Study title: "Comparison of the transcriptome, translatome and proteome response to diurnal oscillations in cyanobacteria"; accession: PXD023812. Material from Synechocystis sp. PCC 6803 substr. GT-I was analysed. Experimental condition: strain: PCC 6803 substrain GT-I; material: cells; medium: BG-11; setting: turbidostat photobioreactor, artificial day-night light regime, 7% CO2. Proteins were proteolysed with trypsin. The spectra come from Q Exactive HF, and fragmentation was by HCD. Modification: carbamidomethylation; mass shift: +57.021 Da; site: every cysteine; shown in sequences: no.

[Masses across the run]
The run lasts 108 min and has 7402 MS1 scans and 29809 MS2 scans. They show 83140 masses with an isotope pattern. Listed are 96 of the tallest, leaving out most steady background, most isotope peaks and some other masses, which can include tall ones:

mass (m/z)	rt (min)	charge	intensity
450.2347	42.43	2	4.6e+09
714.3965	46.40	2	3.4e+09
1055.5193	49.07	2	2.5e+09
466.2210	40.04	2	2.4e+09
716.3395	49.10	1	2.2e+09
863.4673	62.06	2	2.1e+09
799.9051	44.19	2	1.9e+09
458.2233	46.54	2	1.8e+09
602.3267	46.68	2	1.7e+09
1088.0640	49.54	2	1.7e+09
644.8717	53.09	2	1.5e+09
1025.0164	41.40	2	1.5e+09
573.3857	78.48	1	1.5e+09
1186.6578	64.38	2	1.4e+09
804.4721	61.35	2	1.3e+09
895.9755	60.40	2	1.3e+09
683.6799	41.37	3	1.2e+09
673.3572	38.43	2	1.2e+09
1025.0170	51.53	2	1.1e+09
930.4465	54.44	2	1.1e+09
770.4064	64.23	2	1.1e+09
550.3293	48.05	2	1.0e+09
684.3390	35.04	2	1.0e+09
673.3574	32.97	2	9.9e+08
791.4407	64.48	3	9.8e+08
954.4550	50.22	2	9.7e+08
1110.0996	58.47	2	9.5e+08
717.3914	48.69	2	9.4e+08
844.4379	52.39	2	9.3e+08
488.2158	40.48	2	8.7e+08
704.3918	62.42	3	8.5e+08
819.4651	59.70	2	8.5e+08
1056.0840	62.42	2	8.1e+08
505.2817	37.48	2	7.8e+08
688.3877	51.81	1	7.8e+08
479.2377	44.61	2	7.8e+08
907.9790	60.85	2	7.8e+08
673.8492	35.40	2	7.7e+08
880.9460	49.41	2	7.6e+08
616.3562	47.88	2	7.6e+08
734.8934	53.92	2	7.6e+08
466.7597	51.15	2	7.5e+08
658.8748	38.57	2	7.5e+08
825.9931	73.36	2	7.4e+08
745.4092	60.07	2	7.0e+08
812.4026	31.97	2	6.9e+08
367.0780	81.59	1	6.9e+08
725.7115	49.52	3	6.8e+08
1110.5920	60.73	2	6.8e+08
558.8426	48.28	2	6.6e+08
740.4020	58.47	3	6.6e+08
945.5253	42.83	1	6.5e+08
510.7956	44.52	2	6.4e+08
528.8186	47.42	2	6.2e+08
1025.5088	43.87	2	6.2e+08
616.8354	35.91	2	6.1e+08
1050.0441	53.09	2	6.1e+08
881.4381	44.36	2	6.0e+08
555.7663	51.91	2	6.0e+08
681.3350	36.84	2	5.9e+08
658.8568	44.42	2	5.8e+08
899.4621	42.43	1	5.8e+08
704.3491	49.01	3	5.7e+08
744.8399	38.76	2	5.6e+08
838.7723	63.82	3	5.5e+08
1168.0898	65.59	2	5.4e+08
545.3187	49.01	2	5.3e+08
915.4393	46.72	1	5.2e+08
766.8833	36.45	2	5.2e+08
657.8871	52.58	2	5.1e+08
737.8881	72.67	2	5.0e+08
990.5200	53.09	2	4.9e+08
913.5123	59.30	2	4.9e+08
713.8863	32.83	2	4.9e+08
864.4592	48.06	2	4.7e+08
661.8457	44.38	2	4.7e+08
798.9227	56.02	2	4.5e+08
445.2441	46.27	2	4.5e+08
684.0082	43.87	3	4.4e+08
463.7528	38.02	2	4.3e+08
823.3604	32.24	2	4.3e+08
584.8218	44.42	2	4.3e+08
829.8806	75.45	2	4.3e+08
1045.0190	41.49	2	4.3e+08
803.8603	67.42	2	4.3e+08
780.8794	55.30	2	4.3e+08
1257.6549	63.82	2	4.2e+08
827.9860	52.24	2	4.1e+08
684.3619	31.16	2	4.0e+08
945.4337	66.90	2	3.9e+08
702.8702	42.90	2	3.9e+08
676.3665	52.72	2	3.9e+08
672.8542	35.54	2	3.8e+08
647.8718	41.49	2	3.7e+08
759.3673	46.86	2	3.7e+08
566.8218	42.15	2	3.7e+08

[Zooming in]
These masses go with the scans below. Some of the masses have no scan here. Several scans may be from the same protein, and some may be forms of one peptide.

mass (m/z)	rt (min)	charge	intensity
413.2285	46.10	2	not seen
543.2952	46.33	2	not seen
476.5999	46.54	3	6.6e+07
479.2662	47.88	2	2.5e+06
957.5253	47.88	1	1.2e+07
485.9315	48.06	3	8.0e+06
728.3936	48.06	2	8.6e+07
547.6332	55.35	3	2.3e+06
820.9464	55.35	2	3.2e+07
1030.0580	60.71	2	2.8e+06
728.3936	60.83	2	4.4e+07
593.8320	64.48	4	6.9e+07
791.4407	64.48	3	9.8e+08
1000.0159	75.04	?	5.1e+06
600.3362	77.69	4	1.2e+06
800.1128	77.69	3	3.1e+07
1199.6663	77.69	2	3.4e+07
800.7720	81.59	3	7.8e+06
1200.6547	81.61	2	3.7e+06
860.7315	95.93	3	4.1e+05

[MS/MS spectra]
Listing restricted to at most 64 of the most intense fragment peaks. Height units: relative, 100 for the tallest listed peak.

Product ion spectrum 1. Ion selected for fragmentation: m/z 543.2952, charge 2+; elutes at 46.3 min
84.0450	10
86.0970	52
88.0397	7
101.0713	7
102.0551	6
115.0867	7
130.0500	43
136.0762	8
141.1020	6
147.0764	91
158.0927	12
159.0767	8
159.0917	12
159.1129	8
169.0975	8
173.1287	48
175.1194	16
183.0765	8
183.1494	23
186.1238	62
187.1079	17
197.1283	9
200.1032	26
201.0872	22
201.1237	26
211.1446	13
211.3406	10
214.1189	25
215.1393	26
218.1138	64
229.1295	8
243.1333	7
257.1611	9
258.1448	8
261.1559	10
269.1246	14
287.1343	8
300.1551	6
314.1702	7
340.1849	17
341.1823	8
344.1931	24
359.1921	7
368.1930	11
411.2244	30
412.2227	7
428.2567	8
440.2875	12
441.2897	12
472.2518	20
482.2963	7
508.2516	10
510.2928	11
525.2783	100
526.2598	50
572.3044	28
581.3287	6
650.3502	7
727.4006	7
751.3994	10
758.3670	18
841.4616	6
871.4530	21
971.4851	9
Identified fragments: y1 (147.0764), y2 (218.1138), y7 (727.4006), b2 (201.1237), b3 (258.1448), b4 (359.1921), y1-17 (130.0500), y2-18 (200.1032), y2-17 (201.0872), y3-17 (300.1551), b4-18 (341.1823), b8-18 (751.3994), a2 (173.1287), internal IEA (314.1702), internal PIE (340.1849), internal PIEA (411.2244), internal PIEAV (510.2928), internal PIEAVA (581.3287), imm E-18 (84.0450), imm L/I (86.0970), imm Q (101.0713), imm E (102.0551)
Possible identities:
1) SLGTPIEAVAQ (almost certain, 99%)
Source protein: Allophycocyanin alpha chain (apcA, Q01951)

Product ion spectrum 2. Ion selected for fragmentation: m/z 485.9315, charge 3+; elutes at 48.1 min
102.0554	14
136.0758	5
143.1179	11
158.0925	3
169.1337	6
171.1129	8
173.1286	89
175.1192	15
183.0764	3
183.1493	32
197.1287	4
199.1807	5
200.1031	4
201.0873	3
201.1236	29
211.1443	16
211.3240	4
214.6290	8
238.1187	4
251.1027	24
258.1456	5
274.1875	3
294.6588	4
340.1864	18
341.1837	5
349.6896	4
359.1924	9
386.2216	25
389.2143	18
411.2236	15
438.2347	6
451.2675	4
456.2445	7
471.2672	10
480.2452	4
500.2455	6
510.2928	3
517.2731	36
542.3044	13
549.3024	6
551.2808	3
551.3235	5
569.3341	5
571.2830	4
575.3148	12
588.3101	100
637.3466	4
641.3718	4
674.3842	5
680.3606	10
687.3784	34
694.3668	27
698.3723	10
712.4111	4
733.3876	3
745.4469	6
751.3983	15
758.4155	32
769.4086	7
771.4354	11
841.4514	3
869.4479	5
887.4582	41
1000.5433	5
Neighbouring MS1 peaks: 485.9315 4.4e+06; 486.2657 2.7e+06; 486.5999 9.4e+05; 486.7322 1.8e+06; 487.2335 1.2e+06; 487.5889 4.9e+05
Compared with scan 1, this peptide measures about 370.20 Da heavier. Recurring here: scan 1's b2, b3 and b4. Moved by the same mass: that scan's y1 to 517.2731 (y4 here), y2 to 588.3101 (y5 here).
Identified fragments: y1 (175.1192), y2 (274.1875), y3 (389.2143), y4 (517.2731), y5 (588.3101), y5^2+ (294.6588), y6 (687.3784), y7 (758.4155), y8 (887.4582), y9 (1000.5433), y10^2+ (549.3024), b2 (201.1236), b3 (258.1456), b4 (359.1924), b5 (456.2445), b6 (569.3341), b7 (698.3723), b8 (769.4086), y1-17 (158.0925), y4-17 (500.2455), y5-17 (571.2830), y8-18 (869.4479), b4-18 (341.1837), b5-18 (438.2347), b6-18 (551.3235), b7-18 (680.3606), b8-18 (751.3983), a2 (173.1286), internal LG-28 (143.1179), internal LG (171.1129), internal EA-18 (183.0764), internal PI-28 (183.1493), internal AQ (200.1031), internal EA (201.0873), internal PI (211.1443), internal PIE (340.1864), internal PIEA (411.2236), internal PIEAV (510.2928), imm E (102.0554)
Possible identities:
1) SLGTPIEAVAQS(fo)VR (highly likely, 90%)
Source protein: Allophycocyanin alpha chain (apcA, Q01951)

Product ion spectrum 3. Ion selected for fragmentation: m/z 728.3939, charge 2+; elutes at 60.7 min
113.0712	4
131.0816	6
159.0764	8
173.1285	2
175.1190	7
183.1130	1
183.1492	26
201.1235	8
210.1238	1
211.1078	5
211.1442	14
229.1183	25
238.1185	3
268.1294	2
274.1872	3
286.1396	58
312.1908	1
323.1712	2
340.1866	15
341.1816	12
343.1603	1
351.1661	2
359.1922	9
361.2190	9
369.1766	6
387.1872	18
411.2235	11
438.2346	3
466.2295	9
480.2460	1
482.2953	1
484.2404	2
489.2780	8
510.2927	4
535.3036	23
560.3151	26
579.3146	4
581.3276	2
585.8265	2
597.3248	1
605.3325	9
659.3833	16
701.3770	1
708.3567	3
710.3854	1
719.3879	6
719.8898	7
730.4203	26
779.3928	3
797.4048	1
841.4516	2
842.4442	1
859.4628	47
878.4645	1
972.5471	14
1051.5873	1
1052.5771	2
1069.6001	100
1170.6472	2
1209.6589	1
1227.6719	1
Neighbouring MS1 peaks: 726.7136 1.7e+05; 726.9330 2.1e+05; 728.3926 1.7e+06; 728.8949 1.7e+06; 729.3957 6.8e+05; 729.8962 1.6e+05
Identified fragments: y1 (175.1190), y2 (274.1872), y3 (361.2190), y4 (489.2780), y5 (560.3151), y6 (659.3833), y7 (730.4203), y8 (859.4628), y9 (972.5471), y10 (1069.6001), y10^2+ (535.3036), y11 (1170.6472), y11^2+ (585.8265), y12 (1227.6719), b2 (229.1183), b3 (286.1396), b4 (387.1872), b5 (484.2404), b6 (597.3248), b8 (797.4048), y8-18 (841.4516), y8-17 (842.4442), y10-18 (1051.5873), y10-17 (1052.5771), y12-18 (1209.6589), y12-18^2+ (605.3325), b2-18 (211.1078), b3-18 (268.1294), b4-18 (369.1766), b5-18 (466.2295), b6-18 (579.3146), b7-18 (708.3567), b8-18 (779.3928), b9-18 (878.4645), a2 (201.1235), a4 (359.1922), precursor-18^2+ (719.3879), internal GT-28 (131.0816), internal GT (159.0764), internal PI-28 (183.1492), internal PI (211.1442), internal TPI (312.1908), internal PIE (340.1866), internal PIEA (411.2235), internal PIEAV (510.2927), internal PIEAVA (581.3276), precursor-18^2+ iso1 (719.8898)
Possible identities:
1) (fo)-SLGTPIEAVAQSVR (about even, 50%)
2) S(fo)LGTPIEAVAQSVR (about even, 40%)
The doubt is over which residue is modified.
Source protein: Allophycocyanin alpha chain (apcA, Q01951)

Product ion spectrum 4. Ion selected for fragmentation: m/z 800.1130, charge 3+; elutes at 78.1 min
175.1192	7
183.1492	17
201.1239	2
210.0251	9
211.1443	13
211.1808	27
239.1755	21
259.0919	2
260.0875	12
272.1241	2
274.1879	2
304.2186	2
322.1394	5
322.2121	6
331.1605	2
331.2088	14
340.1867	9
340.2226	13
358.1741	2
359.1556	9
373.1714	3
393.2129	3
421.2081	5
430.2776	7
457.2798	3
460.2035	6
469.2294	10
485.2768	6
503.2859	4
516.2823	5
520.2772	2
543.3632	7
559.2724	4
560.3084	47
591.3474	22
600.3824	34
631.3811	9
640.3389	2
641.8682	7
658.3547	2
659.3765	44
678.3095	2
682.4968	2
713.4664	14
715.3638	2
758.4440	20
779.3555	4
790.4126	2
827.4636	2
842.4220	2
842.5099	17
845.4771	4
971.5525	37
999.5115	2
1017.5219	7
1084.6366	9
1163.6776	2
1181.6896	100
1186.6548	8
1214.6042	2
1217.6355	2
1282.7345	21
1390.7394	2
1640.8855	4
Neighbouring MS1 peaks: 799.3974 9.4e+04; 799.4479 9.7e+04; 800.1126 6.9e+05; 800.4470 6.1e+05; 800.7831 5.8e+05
Identified fragments: y1 (175.1192), y2 (274.1879), y3 (331.2088), y4 (430.2776), y5 (543.3632), y6 (600.3824), y7 (713.4664), y8 (842.5099), y9 (971.5525), y10 (1084.6366), y11 (1181.6896), y11^2+ (591.3474), y12 (1282.7345), y12^2+ (641.8682), y16 (1640.8855), b2 (239.1755), b3 (340.2226), b4 (503.2859), b5 (560.3084), b6 (659.3765), b7 (758.4440), b8 (845.4771), b10 (1017.5219), b12 (1217.6355), y11-18 (1163.6776), b3-18 (322.2121), b4-18 (485.2768), b8-18 (827.4636), b10-18 (999.5115), a2 (211.1808), a6 (631.3811), internal PI-28 (183.1492), internal VT (201.1239), internal PI (211.1443), internal EE (259.0919), internal SGD (260.0875), internal GDV (272.1241), internal TYG (322.1394), internal PIE (340.1867), internal VSGD (359.1556), internal GDVT (373.1714), internal VTYG (421.2081), internal PIEE (469.2294)
Possible identities:
1) (+26)-LVTYGVVSGDVTPIEEIGLVGVR (highly likely, 90%)
Source protein: Allophycocyanin alpha chain (apcA, Q01951)

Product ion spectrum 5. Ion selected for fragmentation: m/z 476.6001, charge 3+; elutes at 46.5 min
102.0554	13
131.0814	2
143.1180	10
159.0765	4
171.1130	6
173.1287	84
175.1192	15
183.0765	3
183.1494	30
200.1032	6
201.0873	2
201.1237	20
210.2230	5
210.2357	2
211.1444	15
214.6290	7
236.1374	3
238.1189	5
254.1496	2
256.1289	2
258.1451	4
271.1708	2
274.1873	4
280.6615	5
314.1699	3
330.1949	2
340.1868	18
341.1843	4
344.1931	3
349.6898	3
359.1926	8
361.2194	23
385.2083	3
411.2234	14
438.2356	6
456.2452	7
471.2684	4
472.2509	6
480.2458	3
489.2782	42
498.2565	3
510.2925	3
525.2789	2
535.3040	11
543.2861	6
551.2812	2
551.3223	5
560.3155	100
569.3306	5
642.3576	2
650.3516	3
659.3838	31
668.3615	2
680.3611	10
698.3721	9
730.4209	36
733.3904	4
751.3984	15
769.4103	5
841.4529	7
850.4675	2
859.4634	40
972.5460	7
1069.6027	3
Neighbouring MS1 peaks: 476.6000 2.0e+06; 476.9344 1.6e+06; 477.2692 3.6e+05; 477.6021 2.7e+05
Relative to scan 2, the neutral mass is about 27.99 Da lighter. The peaks in common include that scan's b3, b4, b5, b6, b7, b8, y1 and y2. Shifted by that mass, divided by the ion's charge: scan 2's y3 to 361.2194, y4 to 489.2782, y5 to 560.3155, y5^2+ to 280.6615, y6 to 659.3838.
Identified fragments: y1 (175.1192), y2 (274.1873), y3 (361.2194), y4 (489.2782), y5 (560.3155), y5^2+ (280.6615), y6 (659.3838), y6^2+ (330.1949), y7 (730.4209), y8 (859.4634), y9 (972.5460), y10 (1069.6027), y10^2+ (535.3040), b2 (201.1237), b3 (258.1451), b4 (359.1926), b5 (456.2452), b6 (569.3306), b7 (698.3721), b8 (769.4103), y3-17 (344.1931), y4-18 (471.2684), y4-17 (472.2509), y4-18^2+ (236.1374), y5-17 (543.2861), y6-17 (642.3576), y8-18 (841.4529), b4-18 (341.1843), b5-18 (438.2356), b6-18 (551.3223), b7-18 (680.3611), b8-18 (751.3984), b9-18 (850.4675), a2 (173.1287), internal GT-28 (131.0814), internal LG-28 (143.1180), internal GT (159.0765), internal LG (171.1130), internal EA-18 (183.0765), internal PI-28 (183.1494), internal AQ (200.1032), internal EA (201.0873), internal PI (211.1444), internal GTP-18 (238.1189), internal GTP (256.1289), internal IEA (314.1699), internal PIE (340.1868), internal PIEA (411.2234), internal PIEAV (510.2925), imm E (102.0554)
Possible identities:
1) SLGTPIEAVAQSVR (almost certain, 99%)
Source protein: Allophycocyanin alpha chain (apcA, Q01951)

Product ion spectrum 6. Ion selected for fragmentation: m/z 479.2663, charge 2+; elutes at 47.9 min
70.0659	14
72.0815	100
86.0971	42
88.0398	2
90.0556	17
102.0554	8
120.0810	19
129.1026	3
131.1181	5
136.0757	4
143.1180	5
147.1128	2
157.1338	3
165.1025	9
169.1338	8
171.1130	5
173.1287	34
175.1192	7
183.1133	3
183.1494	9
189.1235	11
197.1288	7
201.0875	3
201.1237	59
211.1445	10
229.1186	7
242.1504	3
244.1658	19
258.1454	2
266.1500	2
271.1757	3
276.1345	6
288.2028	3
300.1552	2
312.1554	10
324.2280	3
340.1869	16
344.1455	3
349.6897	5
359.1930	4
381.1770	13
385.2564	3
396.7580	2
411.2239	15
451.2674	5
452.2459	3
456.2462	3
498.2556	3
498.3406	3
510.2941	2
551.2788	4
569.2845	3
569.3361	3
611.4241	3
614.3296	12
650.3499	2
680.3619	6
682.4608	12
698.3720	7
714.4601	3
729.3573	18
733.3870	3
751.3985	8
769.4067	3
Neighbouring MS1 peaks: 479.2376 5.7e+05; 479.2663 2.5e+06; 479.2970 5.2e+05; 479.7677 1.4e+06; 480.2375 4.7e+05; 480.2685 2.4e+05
Against scan 1, this peptide measures about 128.06 Da lighter. The peaks in common include scan 1's b2, b3 and b4. Shifted by that mass: that scan's y2 to 90.0556 (y1 here).
Identified fragments: y1 (90.0556), y2 (189.1235), b2 (201.1237), b3 (258.1454), b4 (359.1930), b5 (456.2462), b6 (569.3361), b7 (698.3720), b8 (769.4067), y2-18 (171.1130), y3-18 (242.1504), b2-18 (183.1133), b7-18 (680.3619), b8-18 (751.3985), a2 (173.1287), internal PI-28 (183.1494), internal EA (201.0875), internal PI (211.1445), internal EAV (300.1552), internal PIE (340.1869), internal PIEA (411.2239), internal PIEAV (510.2941), imm P (70.0659), imm V (72.0815), imm L/I (86.0971), imm E (102.0554)
Possible identities:
1) SLGTPIEAVA (almost certain, 99%)
Source protein: Allophycocyanin alpha chain (apcA, Q01951)

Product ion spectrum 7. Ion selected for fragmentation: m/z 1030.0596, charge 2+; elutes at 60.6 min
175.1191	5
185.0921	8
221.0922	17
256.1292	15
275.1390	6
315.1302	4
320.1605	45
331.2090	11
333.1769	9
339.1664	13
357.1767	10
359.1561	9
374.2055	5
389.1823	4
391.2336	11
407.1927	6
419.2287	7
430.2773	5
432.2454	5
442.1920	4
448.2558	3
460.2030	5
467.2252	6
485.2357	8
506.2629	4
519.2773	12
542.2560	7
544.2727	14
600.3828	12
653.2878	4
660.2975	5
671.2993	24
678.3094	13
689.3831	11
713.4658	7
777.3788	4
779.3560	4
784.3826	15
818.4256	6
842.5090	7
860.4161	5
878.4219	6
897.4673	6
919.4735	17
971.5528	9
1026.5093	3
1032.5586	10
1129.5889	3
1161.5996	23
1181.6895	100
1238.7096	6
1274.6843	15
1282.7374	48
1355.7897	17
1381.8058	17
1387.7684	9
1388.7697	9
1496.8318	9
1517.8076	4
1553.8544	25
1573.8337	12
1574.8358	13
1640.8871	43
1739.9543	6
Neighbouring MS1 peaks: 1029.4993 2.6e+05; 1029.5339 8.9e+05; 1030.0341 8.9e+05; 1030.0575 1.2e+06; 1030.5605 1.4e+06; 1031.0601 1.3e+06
Relative to scan 4, the neutral mass is about 339.21 Da lighter. The peaks in common include scan 4's y4, y6, y7, y8, y9, y11, y12 and y16. Moved by the same mass: scan 4's b5 to 221.0922 (b2 here), b6 to 320.1605 (b3 here), b7 to 419.2287 (b4 here), b8 to 506.2629 (b5 here), b10 to 678.3094 (b7 here).
Identified fragments: y1 (175.1191), y3 (331.2090), y4 (430.2773), y6 (600.3828), y7 (713.4658), y8 (842.5090), y9 (971.5528), y11 (1181.6895), y12 (1282.7374), y13 (1381.8058), y14 (1496.8318), y15 (1553.8544), y16 (1640.8871), y17 (1739.9543), b2 (221.0922), b3 (320.1605), b4 (419.2287), b5 (506.2629), b7 (678.3094), b8 (777.3788), b9 (878.4219), b7-18 (660.2975), b9-18 (860.4161), a4 (391.2336), internal VSGD (359.1561)
Possible identities:
1) YGVVSGDVTPIEEIGLVGVR (almost certain, 99%)
Source protein: Allophycocyanin alpha chain (apcA, Q01951)

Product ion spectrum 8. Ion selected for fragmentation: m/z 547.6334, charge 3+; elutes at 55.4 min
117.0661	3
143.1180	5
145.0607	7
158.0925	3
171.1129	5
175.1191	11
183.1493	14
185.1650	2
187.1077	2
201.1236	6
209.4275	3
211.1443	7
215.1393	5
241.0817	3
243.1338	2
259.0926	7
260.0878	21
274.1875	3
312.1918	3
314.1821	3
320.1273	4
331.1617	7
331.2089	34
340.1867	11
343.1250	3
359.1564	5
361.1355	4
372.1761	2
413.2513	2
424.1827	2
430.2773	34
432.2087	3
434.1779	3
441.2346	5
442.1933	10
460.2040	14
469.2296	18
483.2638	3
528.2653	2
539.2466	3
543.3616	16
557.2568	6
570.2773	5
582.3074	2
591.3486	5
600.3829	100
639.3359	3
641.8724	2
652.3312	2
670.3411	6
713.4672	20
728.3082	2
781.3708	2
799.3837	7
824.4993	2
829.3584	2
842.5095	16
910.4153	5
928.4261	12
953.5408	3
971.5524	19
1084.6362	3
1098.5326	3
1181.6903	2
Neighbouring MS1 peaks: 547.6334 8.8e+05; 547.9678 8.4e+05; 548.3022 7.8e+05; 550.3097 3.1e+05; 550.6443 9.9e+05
Compared with scan 7, the neutral mass is about 418.23 Da lighter. Shared peaks include scan 7's y1, y3, y4, y6, y7, y8, y9 and y11. Shifted by that mass: that scan's b7 to 260.0878 (b3 here), b8 to 359.1564 (b4 here), b9 to 460.2040 (b5 here).
Identified fragments: y1 (175.1191), y2 (274.1875), y3 (331.2089), y4 (430.2773), y5 (543.3616), y6 (600.3829), y7 (713.4672), y8 (842.5095), y9 (971.5524), y10 (1084.6362), y11 (1181.6903), y11^2+ (591.3486), y12^2+ (641.8724), b2 (145.0607), b3 (260.0878), b4 (359.1564), b5 (460.2040), b6 (557.2568), b7 (670.3411), b8 (799.3837), b9 (928.4261), b11 (1098.5326), y1-17 (158.0925), y3-17 (314.1821), y4-17 (413.2513), y8-18 (824.4993), y9-18 (953.5408), b5-18 (442.1933), b6-18 (539.2466), b7-18 (652.3312), b8-18 (781.3708), b9-18 (910.4153), a2 (117.0661), a4 (331.1617), a5 (432.2087), internal IG-28 (143.1180), internal IG (171.1129), internal PI-28 (183.1493), internal VT (201.1236), internal PI (211.1443), internal IE-28 (215.1393), internal EE-18 (241.0817), internal IE (243.1338), internal EE (259.0926), internal TPI (312.1918), internal PIE (340.1867), internal IEE (372.1761), internal TPIE (441.2346), internal PIEE (469.2296), internal PIEEIG (639.3359)
Possible identities:
1) SGDVTPIEEIGLVGVR (almost certain, 99%)
Source protein: Allophycocyanin alpha chain (apcA, Q01951)

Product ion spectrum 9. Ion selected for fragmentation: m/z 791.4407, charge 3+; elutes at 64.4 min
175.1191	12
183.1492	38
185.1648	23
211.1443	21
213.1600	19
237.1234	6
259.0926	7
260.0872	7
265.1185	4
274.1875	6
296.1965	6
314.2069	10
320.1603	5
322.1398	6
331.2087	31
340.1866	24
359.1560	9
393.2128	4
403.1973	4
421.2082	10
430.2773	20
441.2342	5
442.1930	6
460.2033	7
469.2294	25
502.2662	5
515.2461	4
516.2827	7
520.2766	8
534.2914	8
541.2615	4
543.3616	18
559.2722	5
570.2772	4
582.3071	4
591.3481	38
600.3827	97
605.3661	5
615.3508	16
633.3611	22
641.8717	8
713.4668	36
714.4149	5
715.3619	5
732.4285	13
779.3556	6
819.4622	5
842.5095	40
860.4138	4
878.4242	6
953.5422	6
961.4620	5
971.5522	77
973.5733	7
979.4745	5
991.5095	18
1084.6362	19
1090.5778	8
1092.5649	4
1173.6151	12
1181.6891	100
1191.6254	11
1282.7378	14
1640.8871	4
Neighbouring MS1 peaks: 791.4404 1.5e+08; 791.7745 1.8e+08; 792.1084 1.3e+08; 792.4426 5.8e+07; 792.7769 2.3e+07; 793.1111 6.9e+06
Compared with scan 4, this peptide measures about 26.02 Da lighter. Shared peaks include scan 4's y8, y9, y10, y11, y11^2+, y12, y12^2+ and y16. Shifted by that mass: scan 4's b2 to 213.1600, b3 to 314.2069, b5 to 534.2914, b6 to 633.3611, b7 to 732.4285.
Identified fragments: y1 (175.1191), y2 (274.1875), y3 (331.2087), y4 (430.2773), y5 (543.3616), y6 (600.3827), y7 (713.4668), y8 (842.5095), y9 (971.5522), y10 (1084.6362), y11 (1181.6891), y11^2+ (591.3481), y12 (1282.7378), y12^2+ (641.8717), y16 (1640.8871), b2 (213.1600), b3 (314.2069), b5 (534.2914), b6 (633.3611), b7 (732.4285), b8 (819.4622), b10 (991.5095), b11 (1090.5778), b12 (1191.6254), y9-18 (953.5422), b3-18 (296.1965), b5-18 (516.2827), b6-18 (615.3508), b7-18 (714.4149), b12-18 (1173.6151), a2 (185.1648), a6 (605.3661), internal PI-28 (183.1492), internal PI (211.1443), internal TY-28 (237.1234), internal EE (259.0926), internal SGD (260.0872), internal TY (265.1185), internal YGV (320.1603), internal TYG (322.1398), internal PIE (340.1866), internal VSGD (359.1560), internal VTYG (421.2082), internal TPIE (441.2342), internal PIEE (469.2294)
Possible identities:
1) LVTYGVVSGDVTPIEEIGLVGVR (almost certain, 99%)
Source protein: Allophycocyanin alpha chain (apcA, Q01951)

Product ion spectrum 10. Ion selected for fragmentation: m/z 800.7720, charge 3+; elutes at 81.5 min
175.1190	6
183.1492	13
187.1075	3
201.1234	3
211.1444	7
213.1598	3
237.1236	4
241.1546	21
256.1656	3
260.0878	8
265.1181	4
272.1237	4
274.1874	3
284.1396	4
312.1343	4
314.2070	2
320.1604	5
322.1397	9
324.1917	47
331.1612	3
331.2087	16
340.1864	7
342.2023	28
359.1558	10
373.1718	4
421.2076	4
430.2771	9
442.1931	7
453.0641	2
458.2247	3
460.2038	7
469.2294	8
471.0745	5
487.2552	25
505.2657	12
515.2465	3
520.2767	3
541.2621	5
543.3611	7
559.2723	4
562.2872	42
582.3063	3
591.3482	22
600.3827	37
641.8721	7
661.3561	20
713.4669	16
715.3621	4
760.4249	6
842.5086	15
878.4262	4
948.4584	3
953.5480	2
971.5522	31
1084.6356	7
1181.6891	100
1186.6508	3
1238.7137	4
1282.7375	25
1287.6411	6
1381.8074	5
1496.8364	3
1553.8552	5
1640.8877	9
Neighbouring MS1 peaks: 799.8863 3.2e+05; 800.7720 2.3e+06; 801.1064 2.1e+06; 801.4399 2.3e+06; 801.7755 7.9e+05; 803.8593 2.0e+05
Compared with scan 9, the neutral mass is about 27.99 Da heavier. Shared peaks include scan 9's y8, y9, y10, y11, y11^2+, y12, y12^2+ and y16. Moved by the same mass: that scan's b2 to 241.1546, b3 to 342.2023, b5 to 562.2872, b6 to 661.3561, b7 to 760.4249.
Identified fragments: y1 (175.1190), y2 (274.1874), y3 (331.2087), y4 (430.2771), y5 (543.3611), y6 (600.3827), y7 (713.4669), y8 (842.5086), y9 (971.5522), y10 (1084.6356), y11 (1181.6891), y11^2+ (591.3482), y12 (1282.7375), y12^2+ (641.8721), y13 (1381.8074), y14 (1496.8364), y15 (1553.8552), y16 (1640.8877), b2 (241.1546), b3 (342.2023), b4 (505.2657), b5 (562.2872), b6 (661.3561), b7 (760.4249), y9-18 (953.5480), b3-18 (324.1917), b4-18 (487.2552), a2 (213.1598), a3 (314.2070), internal PI-28 (183.1492), internal VS (187.1075), internal VT (201.1234), internal PI (211.1444), internal TY-28 (237.1236), internal GVV (256.1656), internal SGD (260.0878), internal TY (265.1181), internal GDV (272.1237), internal YGV (320.1604), internal TYG (322.1397), internal PIE (340.1864), internal VSGD (359.1558), internal GDVT (373.1718), internal VTYG (421.2076), internal PIEE (469.2294)
Possible identities:
1) (fo)-LVTYGVVSGDVTPIEEIGLVGVR (highly likely, 90%)
Source protein: Allophycocyanin alpha chain (apcA, Q01951)

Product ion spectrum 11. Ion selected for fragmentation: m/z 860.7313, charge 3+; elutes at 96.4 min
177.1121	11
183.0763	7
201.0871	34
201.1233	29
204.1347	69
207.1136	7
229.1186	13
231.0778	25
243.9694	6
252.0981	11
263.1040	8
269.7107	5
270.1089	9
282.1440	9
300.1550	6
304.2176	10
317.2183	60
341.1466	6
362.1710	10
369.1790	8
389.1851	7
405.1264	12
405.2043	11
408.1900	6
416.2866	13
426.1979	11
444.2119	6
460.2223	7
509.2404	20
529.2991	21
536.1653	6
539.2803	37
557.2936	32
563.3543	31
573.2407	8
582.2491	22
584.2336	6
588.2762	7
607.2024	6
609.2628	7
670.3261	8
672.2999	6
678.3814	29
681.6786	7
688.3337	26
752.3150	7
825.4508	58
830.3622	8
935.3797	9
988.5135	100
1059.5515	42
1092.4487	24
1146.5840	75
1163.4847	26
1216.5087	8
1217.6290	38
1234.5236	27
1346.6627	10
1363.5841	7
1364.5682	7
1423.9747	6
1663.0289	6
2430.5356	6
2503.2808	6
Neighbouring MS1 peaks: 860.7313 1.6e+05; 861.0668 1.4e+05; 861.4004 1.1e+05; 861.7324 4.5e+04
Identified fragments: y2 (204.1347), y3 (317.2183), y4 (416.2866), y5 (563.3543), y6 (678.3814), y7 (825.4508), y8 (988.5135), y9 (1059.5515), y10 (1146.5840), y11 (1217.6290), y12 (1346.6627), b2 (229.1186), b3 (300.1550), b5 (444.2119), b6 (557.2936), b7 (688.3337), b11 (1092.4487), b12 (1163.4847), b13 (1234.5236), b3-18 (282.1440), b4-18 (369.1790), b5-18 (426.1979), b6-18 (539.2803), b7-18 (670.3261), b13-18 (1216.5087), a2 (201.1233), a6 (529.2991), internal AE-18 (183.0763), internal AE (201.0871), internal FD (263.1040), internal DFV (362.1710), internal SGLM (389.1851), internal SSDD (405.1264), internal FDFV (509.2404)
Possible identities:
1) EVASGLMSSDDAAEASAYFDFVIGK (almost certain, 99%)
Source protein: Allophycocyanin alpha chain (apcA, Q01951)

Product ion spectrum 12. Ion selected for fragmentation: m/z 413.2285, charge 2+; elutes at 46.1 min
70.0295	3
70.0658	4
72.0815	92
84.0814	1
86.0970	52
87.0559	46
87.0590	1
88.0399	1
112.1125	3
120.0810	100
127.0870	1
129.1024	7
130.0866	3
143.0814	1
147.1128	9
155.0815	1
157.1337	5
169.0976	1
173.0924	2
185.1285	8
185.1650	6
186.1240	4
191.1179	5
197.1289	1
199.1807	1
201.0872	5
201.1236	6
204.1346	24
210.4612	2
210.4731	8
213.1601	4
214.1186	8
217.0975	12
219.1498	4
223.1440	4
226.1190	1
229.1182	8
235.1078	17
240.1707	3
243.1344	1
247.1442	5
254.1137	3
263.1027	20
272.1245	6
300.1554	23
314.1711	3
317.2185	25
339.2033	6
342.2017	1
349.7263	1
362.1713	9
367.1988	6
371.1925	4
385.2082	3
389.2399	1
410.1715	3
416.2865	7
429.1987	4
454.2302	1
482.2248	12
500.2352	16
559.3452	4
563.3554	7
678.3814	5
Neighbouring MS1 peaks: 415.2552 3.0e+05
Against scan 11, the neutral mass is about 1754.73 Da lighter. Shared peaks include that scan's y2, y3, y4, y5 and y6.
Identified fragments: y1 (147.1128), y2 (204.1346), y3 (317.2185), y4 (416.2865), y5 (563.3554), y6 (678.3814), b2 (263.1027), b3 (410.1715), y1-18 (129.1024), y1-17 (130.0866), y2-18 (186.1240), a2 (235.1078), internal VI-28 (185.1650), internal VI (213.1601), internal FV-28 (219.1498), internal FV (247.1442), internal DFV (362.1713), imm V (72.0815), imm K-17 (84.0814), imm L/I (86.0970), imm D (88.0399), imm F (120.0810)
Possible identities:
1) FDFVIGK (almost certain, 99%)
Source protein: Allophycocyanin alpha chain (apcA, Q01951)

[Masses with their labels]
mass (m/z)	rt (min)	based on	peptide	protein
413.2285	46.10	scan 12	FDFVIGK	apcA
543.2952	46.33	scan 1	SLGTPIEAVAQ	apcA
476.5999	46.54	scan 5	SLGTPIEAVAQSVR	apcA
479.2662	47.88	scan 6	SLGTPIEAVA	apcA
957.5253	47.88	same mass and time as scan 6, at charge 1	SLGTPIEAVA	apcA
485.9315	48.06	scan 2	SLGTPIEAVAQS(fo)VR	apcA
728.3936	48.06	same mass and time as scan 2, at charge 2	SLGTPIEAVAQS(fo)VR	apcA
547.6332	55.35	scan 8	SGDVTPIEEIGLVGVR	apcA
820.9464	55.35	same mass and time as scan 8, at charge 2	SGDVTPIEEIGLVGVR	apcA
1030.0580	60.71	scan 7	YGVVSGDVTPIEEIGLVGVR	apcA
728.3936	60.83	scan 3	(fo)-SLGTPIEAVAQSVR (site uncertain)	apcA
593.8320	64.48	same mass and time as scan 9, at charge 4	LVTYGVVSGDVTPIEEIGLVGVR	apcA
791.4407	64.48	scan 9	LVTYGVVSGDVTPIEEIGLVGVR	apcA
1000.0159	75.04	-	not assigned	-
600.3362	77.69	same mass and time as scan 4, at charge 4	(+26)-LVTYGVVSGDVTPIEEIGLVGVR	apcA
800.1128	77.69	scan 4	(+26)-LVTYGVVSGDVTPIEEIGLVGVR	apcA
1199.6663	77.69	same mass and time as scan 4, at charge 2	(+26)-LVTYGVVSGDVTPIEEIGLVGVR	apcA
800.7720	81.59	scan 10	(fo)-LVTYGVVSGDVTPIEEIGLVGVR	apcA
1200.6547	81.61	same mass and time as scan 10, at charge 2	(fo)-LVTYGVVSGDVTPIEEIGLVGVR	apcA
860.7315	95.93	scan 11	EVASGLMSSDDAAEASAYFDFVIGK	apcA

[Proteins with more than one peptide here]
- Scans 1, 2, 3, 4, 5, 6, 7, 8, 9, 10, 11 and 12: 8 peptides of Allophycocyanin alpha chain (apcA, Q01951). These scans cover residues 91-113, 118-131 and 135-159 of its 161 residues.